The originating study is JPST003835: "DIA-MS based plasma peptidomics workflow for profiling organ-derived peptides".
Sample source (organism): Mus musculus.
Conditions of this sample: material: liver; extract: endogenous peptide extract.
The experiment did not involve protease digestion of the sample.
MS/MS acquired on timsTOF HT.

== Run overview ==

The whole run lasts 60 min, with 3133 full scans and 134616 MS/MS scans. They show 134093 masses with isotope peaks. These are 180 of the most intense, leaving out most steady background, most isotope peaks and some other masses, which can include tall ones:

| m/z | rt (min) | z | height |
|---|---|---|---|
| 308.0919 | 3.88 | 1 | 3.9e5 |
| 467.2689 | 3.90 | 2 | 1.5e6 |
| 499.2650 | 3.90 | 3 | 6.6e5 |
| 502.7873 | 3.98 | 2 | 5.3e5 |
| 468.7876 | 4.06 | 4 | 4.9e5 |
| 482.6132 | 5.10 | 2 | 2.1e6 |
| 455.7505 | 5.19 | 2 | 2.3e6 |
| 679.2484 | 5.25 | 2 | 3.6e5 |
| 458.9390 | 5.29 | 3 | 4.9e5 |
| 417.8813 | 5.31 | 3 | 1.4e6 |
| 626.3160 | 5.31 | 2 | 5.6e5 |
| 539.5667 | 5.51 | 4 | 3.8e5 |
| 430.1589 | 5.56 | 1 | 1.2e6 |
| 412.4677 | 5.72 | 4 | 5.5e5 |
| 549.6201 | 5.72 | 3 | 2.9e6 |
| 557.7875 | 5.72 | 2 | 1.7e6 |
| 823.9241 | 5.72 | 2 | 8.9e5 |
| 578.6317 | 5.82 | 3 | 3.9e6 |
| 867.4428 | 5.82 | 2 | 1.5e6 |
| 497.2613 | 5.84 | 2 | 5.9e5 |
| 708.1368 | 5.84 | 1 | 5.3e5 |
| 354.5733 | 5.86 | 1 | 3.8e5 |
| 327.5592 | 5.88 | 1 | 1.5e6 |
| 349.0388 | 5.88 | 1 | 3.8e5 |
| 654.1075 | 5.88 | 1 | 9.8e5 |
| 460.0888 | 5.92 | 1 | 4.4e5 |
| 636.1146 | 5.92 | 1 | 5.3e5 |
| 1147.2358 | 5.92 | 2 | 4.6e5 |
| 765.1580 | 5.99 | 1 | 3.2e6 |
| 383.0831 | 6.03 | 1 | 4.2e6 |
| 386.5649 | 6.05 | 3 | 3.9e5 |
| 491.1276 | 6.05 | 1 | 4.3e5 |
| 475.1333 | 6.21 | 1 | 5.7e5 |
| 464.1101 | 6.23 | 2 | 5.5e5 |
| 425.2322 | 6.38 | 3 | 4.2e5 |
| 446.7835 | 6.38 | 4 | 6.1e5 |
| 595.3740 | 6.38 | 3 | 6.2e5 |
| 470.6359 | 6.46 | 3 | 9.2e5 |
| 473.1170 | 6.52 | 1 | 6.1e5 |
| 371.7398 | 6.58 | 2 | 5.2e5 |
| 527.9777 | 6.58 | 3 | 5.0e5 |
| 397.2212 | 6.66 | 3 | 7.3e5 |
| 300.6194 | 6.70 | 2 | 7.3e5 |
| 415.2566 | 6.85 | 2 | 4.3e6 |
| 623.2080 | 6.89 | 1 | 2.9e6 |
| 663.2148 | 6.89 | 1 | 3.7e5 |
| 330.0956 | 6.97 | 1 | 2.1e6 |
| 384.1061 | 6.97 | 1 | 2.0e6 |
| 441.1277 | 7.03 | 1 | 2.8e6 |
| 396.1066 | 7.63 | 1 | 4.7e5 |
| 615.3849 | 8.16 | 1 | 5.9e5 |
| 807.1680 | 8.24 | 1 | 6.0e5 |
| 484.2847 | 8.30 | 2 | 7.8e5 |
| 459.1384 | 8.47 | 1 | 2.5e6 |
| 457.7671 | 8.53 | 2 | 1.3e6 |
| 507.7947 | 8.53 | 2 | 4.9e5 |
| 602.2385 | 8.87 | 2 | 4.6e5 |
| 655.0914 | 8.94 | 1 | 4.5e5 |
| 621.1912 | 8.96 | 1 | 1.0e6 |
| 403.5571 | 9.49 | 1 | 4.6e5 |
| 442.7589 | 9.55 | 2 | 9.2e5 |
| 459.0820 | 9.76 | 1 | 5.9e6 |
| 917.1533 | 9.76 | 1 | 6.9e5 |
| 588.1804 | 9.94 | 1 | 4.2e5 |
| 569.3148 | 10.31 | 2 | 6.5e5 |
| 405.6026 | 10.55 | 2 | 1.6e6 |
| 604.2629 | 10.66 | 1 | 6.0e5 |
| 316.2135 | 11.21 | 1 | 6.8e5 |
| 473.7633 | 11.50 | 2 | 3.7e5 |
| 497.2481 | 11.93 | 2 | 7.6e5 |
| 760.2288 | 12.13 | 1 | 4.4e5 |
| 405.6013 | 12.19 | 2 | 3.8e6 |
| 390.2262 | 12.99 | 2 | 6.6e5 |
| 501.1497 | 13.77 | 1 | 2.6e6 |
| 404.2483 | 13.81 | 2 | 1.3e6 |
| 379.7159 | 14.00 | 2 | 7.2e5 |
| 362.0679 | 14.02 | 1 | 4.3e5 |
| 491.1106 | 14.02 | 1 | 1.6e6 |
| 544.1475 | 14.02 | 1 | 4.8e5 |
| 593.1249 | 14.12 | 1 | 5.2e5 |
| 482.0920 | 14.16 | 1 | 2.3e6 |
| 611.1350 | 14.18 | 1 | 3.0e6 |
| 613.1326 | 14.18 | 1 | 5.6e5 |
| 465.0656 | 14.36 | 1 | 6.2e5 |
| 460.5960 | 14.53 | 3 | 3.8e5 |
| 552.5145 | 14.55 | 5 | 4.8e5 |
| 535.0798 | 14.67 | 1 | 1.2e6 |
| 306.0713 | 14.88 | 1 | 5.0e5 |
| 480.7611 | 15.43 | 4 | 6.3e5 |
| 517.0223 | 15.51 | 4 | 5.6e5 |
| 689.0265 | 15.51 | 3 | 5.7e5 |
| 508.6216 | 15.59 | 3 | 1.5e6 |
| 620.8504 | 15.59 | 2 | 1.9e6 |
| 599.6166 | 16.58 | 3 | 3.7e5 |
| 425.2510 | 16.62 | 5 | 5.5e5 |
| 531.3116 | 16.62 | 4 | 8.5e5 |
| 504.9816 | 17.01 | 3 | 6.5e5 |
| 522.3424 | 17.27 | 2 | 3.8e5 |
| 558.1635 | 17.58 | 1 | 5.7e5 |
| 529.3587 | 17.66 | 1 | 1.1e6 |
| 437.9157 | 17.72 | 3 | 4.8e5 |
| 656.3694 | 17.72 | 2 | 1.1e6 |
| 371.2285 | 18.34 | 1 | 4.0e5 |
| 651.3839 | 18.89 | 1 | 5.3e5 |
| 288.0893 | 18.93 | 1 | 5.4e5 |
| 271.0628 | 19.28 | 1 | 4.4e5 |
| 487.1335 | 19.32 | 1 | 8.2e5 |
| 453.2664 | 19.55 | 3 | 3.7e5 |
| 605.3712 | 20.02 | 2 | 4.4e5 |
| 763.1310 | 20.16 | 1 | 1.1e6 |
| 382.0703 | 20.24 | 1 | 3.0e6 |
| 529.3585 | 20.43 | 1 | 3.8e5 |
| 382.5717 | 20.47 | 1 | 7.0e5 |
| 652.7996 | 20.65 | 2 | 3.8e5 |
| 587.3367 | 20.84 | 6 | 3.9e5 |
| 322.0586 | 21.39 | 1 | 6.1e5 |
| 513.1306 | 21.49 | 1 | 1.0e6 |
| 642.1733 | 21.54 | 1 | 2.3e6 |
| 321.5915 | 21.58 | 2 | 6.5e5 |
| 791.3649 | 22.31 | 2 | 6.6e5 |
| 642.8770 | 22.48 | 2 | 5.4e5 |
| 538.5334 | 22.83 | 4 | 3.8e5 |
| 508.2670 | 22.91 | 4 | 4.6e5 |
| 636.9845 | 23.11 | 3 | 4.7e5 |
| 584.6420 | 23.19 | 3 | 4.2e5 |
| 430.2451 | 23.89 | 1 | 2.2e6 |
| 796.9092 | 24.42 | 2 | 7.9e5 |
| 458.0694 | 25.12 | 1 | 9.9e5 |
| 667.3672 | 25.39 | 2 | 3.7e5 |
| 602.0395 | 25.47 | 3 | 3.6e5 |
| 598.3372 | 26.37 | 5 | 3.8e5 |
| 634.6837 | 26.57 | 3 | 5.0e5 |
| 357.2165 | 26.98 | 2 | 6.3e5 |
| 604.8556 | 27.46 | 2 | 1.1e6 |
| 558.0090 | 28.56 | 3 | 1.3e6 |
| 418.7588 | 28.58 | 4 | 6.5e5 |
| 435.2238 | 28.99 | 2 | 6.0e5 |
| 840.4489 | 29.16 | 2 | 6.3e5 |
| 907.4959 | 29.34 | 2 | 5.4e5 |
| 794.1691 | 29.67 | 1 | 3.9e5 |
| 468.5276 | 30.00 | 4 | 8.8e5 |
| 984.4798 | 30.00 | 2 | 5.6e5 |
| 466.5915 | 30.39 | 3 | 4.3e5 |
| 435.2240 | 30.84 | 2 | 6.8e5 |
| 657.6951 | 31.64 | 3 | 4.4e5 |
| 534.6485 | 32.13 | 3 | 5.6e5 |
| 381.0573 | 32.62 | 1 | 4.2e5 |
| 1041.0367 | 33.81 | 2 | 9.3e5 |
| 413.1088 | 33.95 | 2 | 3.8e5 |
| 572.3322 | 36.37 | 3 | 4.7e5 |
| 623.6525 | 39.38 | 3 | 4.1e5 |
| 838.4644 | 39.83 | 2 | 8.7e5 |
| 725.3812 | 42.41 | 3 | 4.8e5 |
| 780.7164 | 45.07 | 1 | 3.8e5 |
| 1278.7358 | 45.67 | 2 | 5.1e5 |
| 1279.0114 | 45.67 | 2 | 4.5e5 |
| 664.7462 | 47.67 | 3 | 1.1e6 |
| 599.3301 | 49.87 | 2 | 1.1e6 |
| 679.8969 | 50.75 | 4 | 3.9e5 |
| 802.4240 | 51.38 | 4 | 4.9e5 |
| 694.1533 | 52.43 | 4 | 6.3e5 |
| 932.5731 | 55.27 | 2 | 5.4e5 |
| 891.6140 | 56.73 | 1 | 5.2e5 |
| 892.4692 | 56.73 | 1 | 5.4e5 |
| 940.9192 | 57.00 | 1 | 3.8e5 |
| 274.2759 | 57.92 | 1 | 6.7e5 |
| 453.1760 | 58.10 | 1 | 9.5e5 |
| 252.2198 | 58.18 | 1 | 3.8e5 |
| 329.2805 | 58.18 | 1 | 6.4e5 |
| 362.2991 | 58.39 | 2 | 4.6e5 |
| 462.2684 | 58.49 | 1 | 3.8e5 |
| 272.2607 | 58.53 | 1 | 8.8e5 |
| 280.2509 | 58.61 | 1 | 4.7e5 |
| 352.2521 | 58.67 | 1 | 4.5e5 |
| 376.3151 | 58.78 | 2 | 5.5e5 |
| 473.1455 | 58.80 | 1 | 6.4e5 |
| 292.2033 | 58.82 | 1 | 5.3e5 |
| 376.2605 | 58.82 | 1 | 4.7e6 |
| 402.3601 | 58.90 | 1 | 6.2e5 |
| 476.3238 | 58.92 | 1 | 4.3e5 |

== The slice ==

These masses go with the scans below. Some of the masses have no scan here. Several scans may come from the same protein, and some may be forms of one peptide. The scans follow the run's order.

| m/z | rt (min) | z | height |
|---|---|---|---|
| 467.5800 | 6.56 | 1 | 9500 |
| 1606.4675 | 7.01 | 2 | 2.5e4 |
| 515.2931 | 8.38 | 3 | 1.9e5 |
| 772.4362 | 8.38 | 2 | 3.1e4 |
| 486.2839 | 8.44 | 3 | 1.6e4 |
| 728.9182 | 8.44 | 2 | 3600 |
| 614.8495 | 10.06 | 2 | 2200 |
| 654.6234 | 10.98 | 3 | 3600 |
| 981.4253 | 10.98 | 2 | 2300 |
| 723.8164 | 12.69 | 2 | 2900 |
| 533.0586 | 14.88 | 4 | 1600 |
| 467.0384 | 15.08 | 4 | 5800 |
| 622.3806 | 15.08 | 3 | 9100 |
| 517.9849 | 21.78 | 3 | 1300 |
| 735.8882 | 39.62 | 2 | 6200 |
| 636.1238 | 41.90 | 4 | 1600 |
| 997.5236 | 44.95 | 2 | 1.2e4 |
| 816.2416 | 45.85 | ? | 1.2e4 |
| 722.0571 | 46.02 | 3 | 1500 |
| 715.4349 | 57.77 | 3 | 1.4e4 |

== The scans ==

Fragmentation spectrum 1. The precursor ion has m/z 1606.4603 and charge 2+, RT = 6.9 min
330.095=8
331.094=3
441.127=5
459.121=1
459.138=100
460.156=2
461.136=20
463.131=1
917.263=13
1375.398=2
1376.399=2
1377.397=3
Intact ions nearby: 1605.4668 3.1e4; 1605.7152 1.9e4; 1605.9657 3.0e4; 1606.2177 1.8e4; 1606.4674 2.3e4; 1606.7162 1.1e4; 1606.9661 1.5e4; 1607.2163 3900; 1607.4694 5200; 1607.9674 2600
Interpreted peaks: none made
Peptide call: none found

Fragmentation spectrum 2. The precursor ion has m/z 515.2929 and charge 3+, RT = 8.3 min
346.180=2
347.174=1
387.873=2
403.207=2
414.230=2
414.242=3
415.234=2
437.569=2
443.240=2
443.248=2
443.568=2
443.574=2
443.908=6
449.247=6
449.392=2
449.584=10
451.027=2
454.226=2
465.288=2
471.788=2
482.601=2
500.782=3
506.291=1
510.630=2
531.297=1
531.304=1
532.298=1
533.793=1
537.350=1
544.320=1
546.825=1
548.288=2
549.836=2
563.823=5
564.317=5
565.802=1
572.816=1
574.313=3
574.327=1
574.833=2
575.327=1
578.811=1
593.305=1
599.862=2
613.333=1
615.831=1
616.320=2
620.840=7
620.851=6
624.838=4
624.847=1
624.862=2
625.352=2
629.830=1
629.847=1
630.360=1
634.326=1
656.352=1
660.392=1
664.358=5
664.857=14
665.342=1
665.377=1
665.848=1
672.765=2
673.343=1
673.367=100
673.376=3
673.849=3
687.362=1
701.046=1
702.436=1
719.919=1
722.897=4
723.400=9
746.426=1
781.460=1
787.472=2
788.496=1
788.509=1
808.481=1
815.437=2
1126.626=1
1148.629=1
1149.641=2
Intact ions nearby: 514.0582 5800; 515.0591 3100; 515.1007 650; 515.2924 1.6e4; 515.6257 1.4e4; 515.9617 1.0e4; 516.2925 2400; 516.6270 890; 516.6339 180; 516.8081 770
Interpreted peaks:
815.437	y8
500.782	y10(2+) +GK
574.313	y11(2+) +F
624.838	y12(2+) +T
673.367	y13(2+) +P
449.247	y13(3+)
722.897	y14(2+) +V
544.320	b5
719.919	b14(2+)
565.802	y11-NH3(2+)
615.831	y12-H2O(2+)
616.320	y12-NH3(2+)
664.358	y13-H2O(2+)
664.857	y13-NH3(2+)
346.180	int PTF
531.297	int PTFGK
Peptide call: VVPTFGKKKGPNANS (99%)
Protein: Ubiquitin-like FUBI-ribosomal protein eS30 fusion protein (Fau, P62862)

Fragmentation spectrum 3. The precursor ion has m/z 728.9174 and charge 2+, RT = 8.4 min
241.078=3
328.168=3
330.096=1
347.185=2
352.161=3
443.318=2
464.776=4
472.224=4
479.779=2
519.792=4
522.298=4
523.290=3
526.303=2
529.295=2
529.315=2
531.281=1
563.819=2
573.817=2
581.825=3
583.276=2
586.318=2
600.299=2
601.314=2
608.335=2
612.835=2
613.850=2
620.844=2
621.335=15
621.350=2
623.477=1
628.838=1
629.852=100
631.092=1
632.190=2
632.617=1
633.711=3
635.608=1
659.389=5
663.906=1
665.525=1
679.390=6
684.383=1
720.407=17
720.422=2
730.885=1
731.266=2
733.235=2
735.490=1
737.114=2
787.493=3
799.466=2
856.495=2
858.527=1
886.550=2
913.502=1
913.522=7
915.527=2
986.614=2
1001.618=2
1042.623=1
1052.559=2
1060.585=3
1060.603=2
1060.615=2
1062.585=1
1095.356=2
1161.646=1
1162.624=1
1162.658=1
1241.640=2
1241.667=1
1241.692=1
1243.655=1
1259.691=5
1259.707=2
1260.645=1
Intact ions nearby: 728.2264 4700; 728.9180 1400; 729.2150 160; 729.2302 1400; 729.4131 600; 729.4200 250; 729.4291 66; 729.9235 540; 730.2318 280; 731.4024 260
Interpreted peaks:
472.224	y5
600.299	y6 +K
856.495	y8 +KK
913.522	y9 +G
1060.585	y10 +F
1161.646	y11 +T
629.852	y12(2+) +P
679.390	y13(2+) +V
1042.623	b10
583.276	y6-NH3
1241.667	y12-NH3
620.844	y12-H2O(2+)
621.335	y12-NH3(2+)
526.303	b5-H2O
720.407	precursor-NH3(2+)
659.389	int PTFGKK
621.350	y12-H2O(2+) iso1
1162.658	y11 iso1
Peptide call: VVPTFGKKKGPNAN (99%)
Protein: Ubiquitin-like FUBI-ribosomal protein eS30 fusion protein (Fau, P62862)

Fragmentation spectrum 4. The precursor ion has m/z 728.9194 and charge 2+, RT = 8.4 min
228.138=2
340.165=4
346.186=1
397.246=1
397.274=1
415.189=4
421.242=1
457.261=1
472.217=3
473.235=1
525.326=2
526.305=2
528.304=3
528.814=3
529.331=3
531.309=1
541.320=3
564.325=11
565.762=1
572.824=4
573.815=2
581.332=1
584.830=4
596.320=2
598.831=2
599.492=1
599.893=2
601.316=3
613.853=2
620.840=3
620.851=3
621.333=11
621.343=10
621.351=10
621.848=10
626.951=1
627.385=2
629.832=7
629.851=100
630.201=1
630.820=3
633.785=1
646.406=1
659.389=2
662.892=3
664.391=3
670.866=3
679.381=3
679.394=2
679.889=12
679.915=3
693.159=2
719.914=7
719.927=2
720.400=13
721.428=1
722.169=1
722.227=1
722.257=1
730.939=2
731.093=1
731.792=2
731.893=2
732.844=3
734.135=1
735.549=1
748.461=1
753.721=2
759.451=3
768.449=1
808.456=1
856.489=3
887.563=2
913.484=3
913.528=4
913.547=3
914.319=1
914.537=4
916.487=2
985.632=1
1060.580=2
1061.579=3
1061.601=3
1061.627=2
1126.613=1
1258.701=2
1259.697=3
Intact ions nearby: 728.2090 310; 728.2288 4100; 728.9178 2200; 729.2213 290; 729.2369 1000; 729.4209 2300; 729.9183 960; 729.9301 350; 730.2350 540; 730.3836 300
The same precursor as scan 3 and at about the same time. Recurring here: scan 3's y5, y8, y9, y10, y12(2+) and y13(2+).
Interpreted peaks:
415.189	y4
472.217	y5 +G
856.489	y8 +KKK
913.528	y9 +G
457.261	y9(2+)
1060.580	y10 +F
581.332	y11(2+) +T
1258.701	y12 +P
629.851	y12(2+)
679.381	y13(2+) +V
397.246	b4
985.632	b9
662.892	b13(2+)
620.840	y12-H2O(2+)
621.333	y12-NH3(2+)
670.866	y13-NH3(2+)
526.305	b5-H2O
719.914	precursor-H2O(2+)
720.400	precursor-NH3(2+)
340.165	int GPNA
659.389	int PTFGKK
914.537	y9 iso1
1259.697	y12 iso1
Peptide call: VVPTFGKKKGPNAN (99%)
Protein: Ubiquitin-like FUBI-ribosomal protein eS30 fusion protein (Fau, P62862)

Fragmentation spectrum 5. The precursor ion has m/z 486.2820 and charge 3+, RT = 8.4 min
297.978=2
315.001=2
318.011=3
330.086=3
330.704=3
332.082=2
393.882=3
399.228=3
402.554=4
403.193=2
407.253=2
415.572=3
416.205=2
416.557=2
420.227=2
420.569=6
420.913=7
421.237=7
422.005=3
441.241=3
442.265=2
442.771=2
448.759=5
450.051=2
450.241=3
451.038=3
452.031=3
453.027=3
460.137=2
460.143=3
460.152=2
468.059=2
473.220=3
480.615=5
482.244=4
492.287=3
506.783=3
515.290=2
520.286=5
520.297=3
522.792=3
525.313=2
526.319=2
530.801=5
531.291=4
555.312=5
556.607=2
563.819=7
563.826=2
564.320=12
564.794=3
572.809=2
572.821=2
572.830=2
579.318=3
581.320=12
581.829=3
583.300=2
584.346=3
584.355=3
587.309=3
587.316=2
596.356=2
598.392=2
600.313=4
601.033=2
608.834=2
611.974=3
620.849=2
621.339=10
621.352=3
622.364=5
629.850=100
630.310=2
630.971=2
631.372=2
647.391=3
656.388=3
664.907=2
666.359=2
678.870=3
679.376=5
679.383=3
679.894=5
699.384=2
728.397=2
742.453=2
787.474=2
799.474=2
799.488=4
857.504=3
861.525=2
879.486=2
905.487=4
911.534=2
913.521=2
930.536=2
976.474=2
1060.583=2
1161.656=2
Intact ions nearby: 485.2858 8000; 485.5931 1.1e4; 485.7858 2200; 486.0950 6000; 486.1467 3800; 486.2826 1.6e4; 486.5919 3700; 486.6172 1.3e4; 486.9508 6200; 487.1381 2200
Same neutral mass as scan 4, in a different charge state and at about the same time. The peaks in common include scan 4's y9, y10, y11(2+), y12(2+) and y13(2+).
Interpreted peaks:
600.313	y6
728.397	y7 +K
913.521	y9 +GK
1060.583	y10 +F
530.801	y10(2+)
1161.656	y11 +T
581.320	y11(2+)
629.850	y12(2+) +P
679.383	y13(2+) +V
448.759	y9-NH3(2+)
572.809	y11-NH3(2+)
620.849	y12-H2O(2+)
621.339	y12-NH3(2+)
531.291	int PTFGK
621.352	y12-H2O(2+) iso1
Peptide call: VVPTFGKKKGPNAN (99%)
Protein: Ubiquitin-like FUBI-ribosomal protein eS30 fusion protein (Fau, P62862)

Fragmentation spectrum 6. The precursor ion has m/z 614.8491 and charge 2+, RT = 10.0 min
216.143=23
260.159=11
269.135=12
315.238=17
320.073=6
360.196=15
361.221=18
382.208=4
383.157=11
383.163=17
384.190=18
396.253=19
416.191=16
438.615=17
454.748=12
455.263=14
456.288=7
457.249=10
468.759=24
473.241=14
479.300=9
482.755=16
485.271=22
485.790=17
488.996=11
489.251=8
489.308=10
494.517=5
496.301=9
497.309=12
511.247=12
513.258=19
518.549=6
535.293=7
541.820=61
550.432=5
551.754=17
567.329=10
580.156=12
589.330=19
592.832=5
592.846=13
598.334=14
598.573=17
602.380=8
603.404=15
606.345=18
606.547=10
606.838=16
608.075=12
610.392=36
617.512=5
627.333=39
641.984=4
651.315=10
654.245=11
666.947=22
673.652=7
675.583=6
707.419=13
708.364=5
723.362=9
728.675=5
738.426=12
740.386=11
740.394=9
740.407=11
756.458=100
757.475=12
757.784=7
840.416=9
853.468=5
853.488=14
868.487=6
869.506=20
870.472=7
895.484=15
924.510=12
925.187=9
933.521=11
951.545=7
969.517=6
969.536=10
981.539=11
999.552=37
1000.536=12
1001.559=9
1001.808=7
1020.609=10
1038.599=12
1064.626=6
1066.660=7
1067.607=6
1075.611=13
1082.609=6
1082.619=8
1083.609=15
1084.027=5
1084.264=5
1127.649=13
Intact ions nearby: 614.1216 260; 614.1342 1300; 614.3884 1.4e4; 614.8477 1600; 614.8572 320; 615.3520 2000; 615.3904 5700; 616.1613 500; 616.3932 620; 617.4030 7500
Interpreted peaks:
260.159	y2 +IQ
489.308	y4 +KT
602.380	y5 +L
756.458	y7 +PG
999.552	y9 +EN
1127.649	y10 +K
473.241	b4
740.394	b7 +PGL
868.487	b8 +K
969.536	b9 +T
485.271	b9(2+)
1082.619	b10 +I
541.820	b10(2+)
853.488	y8-NH3
981.539	y9-H2O
723.362	b7-NH3
1064.626	b10-H2O
606.345	precursor-NH3(2+)
382.208	int NPGL
497.309	int PGLKT
610.392	int PGLKTI
Peptide call: TKENPGLKTIQ (99%)
Protein: Peroxisomal sarcosine oxidase (Pipox, Q9D826)

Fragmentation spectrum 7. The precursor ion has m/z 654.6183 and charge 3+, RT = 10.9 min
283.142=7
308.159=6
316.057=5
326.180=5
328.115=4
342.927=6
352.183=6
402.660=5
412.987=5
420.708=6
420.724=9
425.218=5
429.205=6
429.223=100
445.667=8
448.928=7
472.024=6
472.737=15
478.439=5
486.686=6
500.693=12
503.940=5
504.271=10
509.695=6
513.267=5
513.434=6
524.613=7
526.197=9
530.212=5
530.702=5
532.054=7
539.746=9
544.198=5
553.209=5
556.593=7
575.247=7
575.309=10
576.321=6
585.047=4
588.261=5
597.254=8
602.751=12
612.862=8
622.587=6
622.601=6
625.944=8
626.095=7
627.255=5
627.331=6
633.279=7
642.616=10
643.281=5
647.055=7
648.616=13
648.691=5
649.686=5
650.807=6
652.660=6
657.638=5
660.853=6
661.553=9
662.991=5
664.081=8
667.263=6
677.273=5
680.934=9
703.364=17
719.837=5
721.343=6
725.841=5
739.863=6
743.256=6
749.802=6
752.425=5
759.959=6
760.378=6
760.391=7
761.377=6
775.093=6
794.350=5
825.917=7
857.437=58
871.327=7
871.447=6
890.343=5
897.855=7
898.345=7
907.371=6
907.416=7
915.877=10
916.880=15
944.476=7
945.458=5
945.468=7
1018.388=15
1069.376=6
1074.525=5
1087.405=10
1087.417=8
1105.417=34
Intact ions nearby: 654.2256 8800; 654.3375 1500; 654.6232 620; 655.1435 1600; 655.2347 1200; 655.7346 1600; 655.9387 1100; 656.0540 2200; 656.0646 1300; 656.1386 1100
Interpreted peaks:
504.271	y4
575.309	y5 +A
703.364	y6 +Q
352.183	y6(2+)
760.378	y7 +G
857.437	y8 +P
429.223	y8(2+)
944.476	y9 +S
472.737	y9(2+)
1018.388	b8
509.695	b8(2+)
1105.417	b9 +S
553.209	b9(2+)
915.877	b16(2+)
420.708	y8-NH3(2+)
871.327	b7-H2O
500.693	b8-H2O(2+)
1087.405	b9-H2O
544.198	b9-H2O(2+)
907.371	b16-NH3(2+)
648.616	precursor-H2O(3+)
283.142	int PGQ
Peptide call: EKEEDEEESPGQAKDEL (90%)
Protein: Calreticulin (Calr, P14211)

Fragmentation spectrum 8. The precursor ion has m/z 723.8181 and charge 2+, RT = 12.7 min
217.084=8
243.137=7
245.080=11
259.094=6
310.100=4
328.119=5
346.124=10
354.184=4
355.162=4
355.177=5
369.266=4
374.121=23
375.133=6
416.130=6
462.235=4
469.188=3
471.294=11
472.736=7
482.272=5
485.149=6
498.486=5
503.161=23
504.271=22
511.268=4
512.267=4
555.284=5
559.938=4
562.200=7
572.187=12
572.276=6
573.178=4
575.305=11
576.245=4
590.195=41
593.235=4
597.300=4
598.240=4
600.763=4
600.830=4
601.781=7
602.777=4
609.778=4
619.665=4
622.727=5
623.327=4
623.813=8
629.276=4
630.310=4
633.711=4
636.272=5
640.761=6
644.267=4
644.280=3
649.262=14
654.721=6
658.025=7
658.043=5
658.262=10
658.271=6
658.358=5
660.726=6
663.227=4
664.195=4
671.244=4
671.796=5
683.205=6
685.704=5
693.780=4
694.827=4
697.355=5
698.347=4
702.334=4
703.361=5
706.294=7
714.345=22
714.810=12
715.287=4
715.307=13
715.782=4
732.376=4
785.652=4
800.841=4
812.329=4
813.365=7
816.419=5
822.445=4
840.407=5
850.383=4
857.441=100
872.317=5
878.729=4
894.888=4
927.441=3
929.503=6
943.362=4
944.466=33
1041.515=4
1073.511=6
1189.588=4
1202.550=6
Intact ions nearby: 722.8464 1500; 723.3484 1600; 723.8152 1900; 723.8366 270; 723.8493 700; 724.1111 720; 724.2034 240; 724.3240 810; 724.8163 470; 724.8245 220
Compared with scan 7, the neutral mass is about 515.21 Da lighter. Shared peaks include scan 7's y4, y5, y6, y8, y9 and y9(2+). Shifted by that mass, divided by the ion's charge: that scan's b9 to 590.195 (b5 here), b16(2+) to 658.271 (b12(2+) here).
Interpreted peaks:
504.271	y4
575.305	y5 +A
703.361	y6 +Q
857.441	y8 +PG
944.466	y9 +S
472.736	y9(2+)
1073.511	y10 +E
1202.550	y11 +E
601.781	y11(2+)
245.080	b2 +DE
374.121	b3 +E
503.161	b4 +E
590.195	b5 +S
872.317	b8 +PGQ
943.362	b9 +A
658.271	b12(2+) +KDE
243.137	y2-H2O
840.407	y8-NH3
927.441	y9-NH3
485.149	b4-H2O
572.187	b5-H2O
649.262	b12-H2O(2+)
217.084	a2
346.124	a3
562.200	a5
714.810	precursor-H2O(2+)
715.307	precursor-NH3(2+)
259.094	int EE
482.272	int PGQAK
597.300	int PGQAKD
Peptide call: DEEESPGQAKDEL (99%)
Protein: Calreticulin (Calr, P14211)

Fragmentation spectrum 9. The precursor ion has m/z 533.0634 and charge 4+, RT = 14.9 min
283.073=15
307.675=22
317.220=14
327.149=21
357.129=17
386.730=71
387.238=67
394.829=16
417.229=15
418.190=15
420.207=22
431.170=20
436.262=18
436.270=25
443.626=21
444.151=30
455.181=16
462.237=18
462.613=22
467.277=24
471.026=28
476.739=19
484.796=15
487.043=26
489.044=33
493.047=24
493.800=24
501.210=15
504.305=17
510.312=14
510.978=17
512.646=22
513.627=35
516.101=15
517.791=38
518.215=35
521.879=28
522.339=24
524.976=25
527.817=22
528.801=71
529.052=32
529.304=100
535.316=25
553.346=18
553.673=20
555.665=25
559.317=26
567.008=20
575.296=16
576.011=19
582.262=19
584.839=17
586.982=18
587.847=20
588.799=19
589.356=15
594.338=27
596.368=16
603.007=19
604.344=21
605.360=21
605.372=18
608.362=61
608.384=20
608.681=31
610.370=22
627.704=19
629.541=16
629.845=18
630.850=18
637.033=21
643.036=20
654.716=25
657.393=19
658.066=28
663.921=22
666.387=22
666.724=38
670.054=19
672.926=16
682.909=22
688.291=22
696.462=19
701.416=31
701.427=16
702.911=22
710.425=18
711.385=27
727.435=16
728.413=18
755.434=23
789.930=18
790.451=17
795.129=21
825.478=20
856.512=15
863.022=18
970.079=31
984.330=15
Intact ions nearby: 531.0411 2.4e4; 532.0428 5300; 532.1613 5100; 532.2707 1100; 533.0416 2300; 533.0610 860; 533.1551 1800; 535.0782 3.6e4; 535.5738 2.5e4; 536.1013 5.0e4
Interpreted peaks:
728.413	y7
856.512	y8 +K
629.845	y12(2+)
386.730	b6(2+)
436.270	b7(2+) +V
484.796	b8(2+) +P
535.316	b9(2+) +T
701.416	b12(2+) +FGK
553.346	b14(3+) +KK
666.387	b18(3+)
455.181	y5-NH3
711.385	y7-NH3
755.434	b6-NH3
528.801	precursor-NH3(4+)
529.052	precursor-NH3(4+) iso1
666.724	b18(3+) iso1
Peptide call: RRFVNVVPTFGKKKGPNAN (90%)
Protein: Ubiquitin-like FUBI-ribosomal protein eS30 fusion protein (Fau, P62862)

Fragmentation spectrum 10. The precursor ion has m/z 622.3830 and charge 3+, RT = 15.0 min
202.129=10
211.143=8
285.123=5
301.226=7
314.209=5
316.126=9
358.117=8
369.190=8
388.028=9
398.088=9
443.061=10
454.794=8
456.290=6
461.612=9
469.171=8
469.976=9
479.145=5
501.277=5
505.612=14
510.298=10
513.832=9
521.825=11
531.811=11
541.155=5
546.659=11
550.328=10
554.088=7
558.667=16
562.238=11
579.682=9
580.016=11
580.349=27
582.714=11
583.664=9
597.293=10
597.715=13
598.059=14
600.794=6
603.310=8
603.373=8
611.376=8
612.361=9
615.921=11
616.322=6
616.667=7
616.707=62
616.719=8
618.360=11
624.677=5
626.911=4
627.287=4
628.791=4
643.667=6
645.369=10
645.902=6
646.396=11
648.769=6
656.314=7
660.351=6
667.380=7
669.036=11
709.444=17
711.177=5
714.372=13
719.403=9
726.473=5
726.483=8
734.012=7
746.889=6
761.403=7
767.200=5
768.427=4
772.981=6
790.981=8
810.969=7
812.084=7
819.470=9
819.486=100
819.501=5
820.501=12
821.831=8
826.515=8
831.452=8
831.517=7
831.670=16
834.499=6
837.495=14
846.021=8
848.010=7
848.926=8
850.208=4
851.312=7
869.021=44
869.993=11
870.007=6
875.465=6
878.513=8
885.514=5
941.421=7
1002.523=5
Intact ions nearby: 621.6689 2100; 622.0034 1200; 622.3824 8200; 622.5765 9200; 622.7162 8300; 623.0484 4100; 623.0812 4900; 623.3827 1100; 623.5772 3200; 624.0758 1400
Interpreted peaks:
456.290	y5
826.515	y8 +TLR
709.444	y13(2+)
790.981	y14(2+) +Y
819.486	y15(2+) +G
546.659	y15(3+)
869.021	y16(2+) +V
579.682	y16(3+)
846.021	b15(2+)
580.349	y11-NH3(2+)
810.969	y15-NH3(2+)
211.143	b2-NH3
837.495	b15-NH3(2+)
616.707	precursor-NH3(3+)
580.016	y16(3+) iso1
Peptide call: KVGYKLHGRTLRPALVG (90%)
Protein: GrpE protein homolog 1, mitochondrial (Grpel1, Q99LP6)

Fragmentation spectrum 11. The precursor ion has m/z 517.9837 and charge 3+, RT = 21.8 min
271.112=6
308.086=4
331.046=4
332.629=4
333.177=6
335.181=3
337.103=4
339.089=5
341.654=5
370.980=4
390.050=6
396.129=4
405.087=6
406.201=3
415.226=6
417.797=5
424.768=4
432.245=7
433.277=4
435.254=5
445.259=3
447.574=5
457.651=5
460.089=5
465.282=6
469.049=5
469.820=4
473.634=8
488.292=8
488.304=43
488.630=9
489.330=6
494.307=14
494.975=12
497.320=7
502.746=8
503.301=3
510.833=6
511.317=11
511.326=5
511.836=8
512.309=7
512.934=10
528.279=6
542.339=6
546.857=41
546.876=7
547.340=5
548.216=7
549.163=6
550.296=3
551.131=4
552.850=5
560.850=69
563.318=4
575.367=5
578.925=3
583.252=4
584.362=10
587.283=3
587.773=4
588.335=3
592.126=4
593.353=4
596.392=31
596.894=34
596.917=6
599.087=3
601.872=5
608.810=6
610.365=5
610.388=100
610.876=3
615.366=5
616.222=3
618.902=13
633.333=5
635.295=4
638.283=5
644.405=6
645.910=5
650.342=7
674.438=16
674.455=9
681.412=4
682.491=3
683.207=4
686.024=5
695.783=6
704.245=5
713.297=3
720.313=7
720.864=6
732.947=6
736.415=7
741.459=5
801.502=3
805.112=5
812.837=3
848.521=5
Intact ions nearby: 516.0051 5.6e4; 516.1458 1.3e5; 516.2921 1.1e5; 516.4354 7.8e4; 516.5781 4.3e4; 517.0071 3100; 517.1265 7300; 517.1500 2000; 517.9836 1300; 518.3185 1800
Interpreted peaks:
333.177	y3 +KDA
432.245	y4 +V
588.335	y6 +GV
584.362	b5
681.412	b6 +P
433.277	b8(2+) +AL
511.317	b10(2+) +VG
560.850	b11(2+) +V
610.388	b12(2+) +V
674.438	b13(2+) +K
610.876	y12-NH3(2+)
601.872	b12-NH3(2+)
512.309	precursor-NH3(3+)
Peptide call: GRTLRPALVGVVKDA (99%)
Protein: GrpE protein homolog 1, mitochondrial (Grpel1, Q99LP6)

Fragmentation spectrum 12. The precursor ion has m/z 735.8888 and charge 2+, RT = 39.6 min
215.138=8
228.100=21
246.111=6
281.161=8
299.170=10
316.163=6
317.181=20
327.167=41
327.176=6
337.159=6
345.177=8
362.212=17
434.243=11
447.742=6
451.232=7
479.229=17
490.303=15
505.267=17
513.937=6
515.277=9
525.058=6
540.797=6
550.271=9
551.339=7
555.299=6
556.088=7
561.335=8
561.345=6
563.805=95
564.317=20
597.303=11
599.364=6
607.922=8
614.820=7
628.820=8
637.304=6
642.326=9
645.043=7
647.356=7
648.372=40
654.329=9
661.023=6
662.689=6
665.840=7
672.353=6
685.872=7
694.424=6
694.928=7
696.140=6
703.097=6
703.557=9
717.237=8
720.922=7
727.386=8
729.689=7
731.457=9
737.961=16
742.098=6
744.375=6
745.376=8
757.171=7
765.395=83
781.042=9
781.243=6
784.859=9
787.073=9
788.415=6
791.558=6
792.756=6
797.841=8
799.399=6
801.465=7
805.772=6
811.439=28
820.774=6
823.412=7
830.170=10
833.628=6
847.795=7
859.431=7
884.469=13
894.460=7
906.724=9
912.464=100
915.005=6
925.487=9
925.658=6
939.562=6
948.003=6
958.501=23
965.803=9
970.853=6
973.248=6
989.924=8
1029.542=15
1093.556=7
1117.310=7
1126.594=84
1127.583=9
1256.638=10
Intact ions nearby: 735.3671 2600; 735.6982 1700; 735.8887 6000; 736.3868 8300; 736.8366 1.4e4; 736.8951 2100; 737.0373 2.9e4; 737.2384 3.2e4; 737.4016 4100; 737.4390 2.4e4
Interpreted peaks:
215.138	y2 +PV
362.212	y3 +F
490.303	y4 +K
561.335	y5 +A
648.372	y6 +S
811.439	y7 +Y
958.501	y8 +F
1029.542	y9 +A
515.277	y9(2+)
1126.594	y10 +P
563.805	y10(2+)
246.111	b3 +ASS
345.177	b4 +V
823.412	b8
1256.638	b12
628.820	b12(2+)
228.100	b3-H2O
327.167	b4-H2O
642.326	b7-H2O
317.181	a4
727.386	precursor-NH3(2+)
316.163	int PAF
434.243	int SAKF
479.229	int PAFY
637.304	int PAFYSA
Peptide call: ASSVPAFYSAKFPV (99%)
Protein: Beta-galactosidase-1-like protein (Glb1l, Q8VC60)

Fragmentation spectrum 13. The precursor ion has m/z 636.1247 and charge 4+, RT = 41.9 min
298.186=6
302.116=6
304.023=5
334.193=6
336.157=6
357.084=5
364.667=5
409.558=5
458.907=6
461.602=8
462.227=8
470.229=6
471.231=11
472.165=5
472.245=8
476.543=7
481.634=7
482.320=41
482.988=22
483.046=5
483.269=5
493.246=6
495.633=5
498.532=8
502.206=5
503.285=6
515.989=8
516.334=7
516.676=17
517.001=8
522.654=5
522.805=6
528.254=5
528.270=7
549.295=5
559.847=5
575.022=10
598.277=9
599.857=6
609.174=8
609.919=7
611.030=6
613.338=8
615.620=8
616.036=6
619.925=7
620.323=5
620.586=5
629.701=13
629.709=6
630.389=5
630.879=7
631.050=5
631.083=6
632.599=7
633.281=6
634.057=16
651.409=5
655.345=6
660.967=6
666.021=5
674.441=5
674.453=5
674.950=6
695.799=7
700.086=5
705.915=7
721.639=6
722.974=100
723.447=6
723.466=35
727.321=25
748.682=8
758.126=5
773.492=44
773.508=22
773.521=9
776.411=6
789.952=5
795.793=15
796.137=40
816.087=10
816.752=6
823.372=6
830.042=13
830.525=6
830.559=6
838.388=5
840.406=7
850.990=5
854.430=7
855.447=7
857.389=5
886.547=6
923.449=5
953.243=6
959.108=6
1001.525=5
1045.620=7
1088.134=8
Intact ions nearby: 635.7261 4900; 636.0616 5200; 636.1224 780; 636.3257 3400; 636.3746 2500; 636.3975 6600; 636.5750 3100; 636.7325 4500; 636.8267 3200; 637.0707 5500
Interpreted peaks:
609.919	y10(2+)
674.441	y11(2+) +E
722.974	y12(2+) +P
482.320	y12(3+)
773.492	y13(2+) +T
830.042	y14(2+) +I
1088.134	y19(2+)
795.793	y21(3+) +PL
Peptide call: GVPLSGDQEITPELLPRKPRLLI (90%)
Protein: Sphingosine kinase 2 (Sphk2, Q9JIA7)

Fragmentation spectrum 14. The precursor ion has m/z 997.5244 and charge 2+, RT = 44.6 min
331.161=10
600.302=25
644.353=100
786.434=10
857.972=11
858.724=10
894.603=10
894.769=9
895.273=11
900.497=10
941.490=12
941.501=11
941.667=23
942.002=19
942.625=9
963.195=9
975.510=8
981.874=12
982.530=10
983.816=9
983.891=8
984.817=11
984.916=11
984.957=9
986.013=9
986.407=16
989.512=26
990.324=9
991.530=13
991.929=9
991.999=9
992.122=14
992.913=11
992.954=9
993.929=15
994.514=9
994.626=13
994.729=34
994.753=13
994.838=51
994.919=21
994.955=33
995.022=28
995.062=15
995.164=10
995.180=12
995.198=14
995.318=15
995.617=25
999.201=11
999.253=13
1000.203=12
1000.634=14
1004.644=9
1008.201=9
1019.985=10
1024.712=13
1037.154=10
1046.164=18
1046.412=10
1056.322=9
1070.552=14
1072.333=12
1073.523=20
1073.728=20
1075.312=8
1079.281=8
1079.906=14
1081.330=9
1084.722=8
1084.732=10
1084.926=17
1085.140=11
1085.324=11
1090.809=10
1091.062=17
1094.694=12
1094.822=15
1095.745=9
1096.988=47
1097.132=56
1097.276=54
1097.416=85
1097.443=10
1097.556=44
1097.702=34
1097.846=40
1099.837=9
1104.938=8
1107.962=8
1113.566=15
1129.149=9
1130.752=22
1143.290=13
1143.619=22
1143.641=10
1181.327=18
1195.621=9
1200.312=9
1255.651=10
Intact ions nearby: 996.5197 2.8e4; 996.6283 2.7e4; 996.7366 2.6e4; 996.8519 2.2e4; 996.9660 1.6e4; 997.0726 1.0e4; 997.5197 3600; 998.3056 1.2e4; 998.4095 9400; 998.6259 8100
Interpreted peaks: none made
Peptide call: unassigned

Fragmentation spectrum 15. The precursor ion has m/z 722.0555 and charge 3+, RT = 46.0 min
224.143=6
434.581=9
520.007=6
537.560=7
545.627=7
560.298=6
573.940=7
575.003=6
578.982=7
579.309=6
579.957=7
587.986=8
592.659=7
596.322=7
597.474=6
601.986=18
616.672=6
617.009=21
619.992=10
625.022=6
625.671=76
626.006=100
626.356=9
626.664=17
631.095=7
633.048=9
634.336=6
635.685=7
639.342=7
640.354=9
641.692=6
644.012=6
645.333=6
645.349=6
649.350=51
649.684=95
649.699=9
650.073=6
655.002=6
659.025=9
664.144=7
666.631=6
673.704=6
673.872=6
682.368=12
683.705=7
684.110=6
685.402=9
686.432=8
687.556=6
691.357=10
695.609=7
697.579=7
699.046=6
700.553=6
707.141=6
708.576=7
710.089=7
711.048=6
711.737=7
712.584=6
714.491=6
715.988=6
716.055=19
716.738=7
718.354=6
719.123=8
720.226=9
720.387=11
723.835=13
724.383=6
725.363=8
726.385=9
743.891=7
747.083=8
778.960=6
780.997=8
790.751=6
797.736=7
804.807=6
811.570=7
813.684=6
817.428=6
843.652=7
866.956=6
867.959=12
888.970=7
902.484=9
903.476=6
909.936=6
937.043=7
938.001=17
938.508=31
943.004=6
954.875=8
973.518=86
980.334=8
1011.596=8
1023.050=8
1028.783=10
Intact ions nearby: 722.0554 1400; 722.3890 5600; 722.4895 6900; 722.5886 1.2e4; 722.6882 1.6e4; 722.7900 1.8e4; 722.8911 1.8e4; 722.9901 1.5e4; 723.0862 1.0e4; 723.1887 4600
Interpreted peaks:
560.298	b9(2+)
817.428	b14(2+)
866.956	b15(2+) +V
902.484	b16(2+) +A
938.001	b17(2+) +A
973.518	b18(2+) +A
1023.050	b19(2+) +V
224.143	b2-H2O
716.055	precursor-H2O(3+)
938.508	b17(2+) iso1
Peptide call: (ac)-AKFIRNFAEKAPSMVAAAVT (70%)
Protein: ATP synthase F(0) complex subunit g, mitochondrial (Atp5mg, Q9CPQ8), if the peptide is right

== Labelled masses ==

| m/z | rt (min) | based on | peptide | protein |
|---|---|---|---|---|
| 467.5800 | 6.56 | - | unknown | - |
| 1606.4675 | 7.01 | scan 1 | unknown | - |
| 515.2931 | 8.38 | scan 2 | VVPTFGKKKGPNANS | Fau |
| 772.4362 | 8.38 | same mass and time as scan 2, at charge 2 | VVPTFGKKKGPNANS | Fau |
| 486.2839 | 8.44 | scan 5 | VVPTFGKKKGPNAN | Fau |
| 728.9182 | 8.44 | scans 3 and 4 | VVPTFGKKKGPNAN | Fau |
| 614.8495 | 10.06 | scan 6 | TKENPGLKTIQ | Pipox |
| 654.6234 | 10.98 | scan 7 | EKEEDEEESPGQAKDEL | Calr |
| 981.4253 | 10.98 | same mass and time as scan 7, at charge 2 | EKEEDEEESPGQAKDEL | Calr |
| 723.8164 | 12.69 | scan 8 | DEEESPGQAKDEL | Calr |
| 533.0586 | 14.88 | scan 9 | RRFVNVVPTFGKKKGPNAN | Fau |
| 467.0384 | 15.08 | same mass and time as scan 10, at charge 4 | KVGYKLHGRTLRPALVG | Grpel1 |
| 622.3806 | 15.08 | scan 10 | KVGYKLHGRTLRPALVG | Grpel1 |
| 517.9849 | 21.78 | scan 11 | GRTLRPALVGVVKDA | Grpel1 |
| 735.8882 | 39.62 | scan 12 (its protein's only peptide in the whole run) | ASSVPAFYSAKFPV | Glb1l (rests on one peptide) |
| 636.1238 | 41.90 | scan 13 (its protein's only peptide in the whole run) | GVPLSGDQEITPELLPRKPRLLI | Sphk2 (rests on one peptide) |
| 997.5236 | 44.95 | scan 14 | unknown | - |
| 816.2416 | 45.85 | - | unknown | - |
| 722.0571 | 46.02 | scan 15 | (ac)-AKFIRNFAEKAPSMVAAAVT (uncertain) | Atp5mg, if the peptide is right |
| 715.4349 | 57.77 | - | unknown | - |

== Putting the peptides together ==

- Scans 2, 3, 4, 5 and 9: 3 peptides of Ubiquitin-like FUBI-ribosomal protein eS30 fusion protein (Fau, P62862). These scans cover residues 114-133 of its 133 residues.
- Scans 7 and 8: 2 peptides of Calreticulin (Calr, P14211). These scans cover residues 400-416 of its 416 residues.
- Scans 10 and 11: 2 peptides of GrpE protein homolog 1, mitochondrial (Grpel1, Q99LP6). These scans cover residues 196-217 of its 217 residues.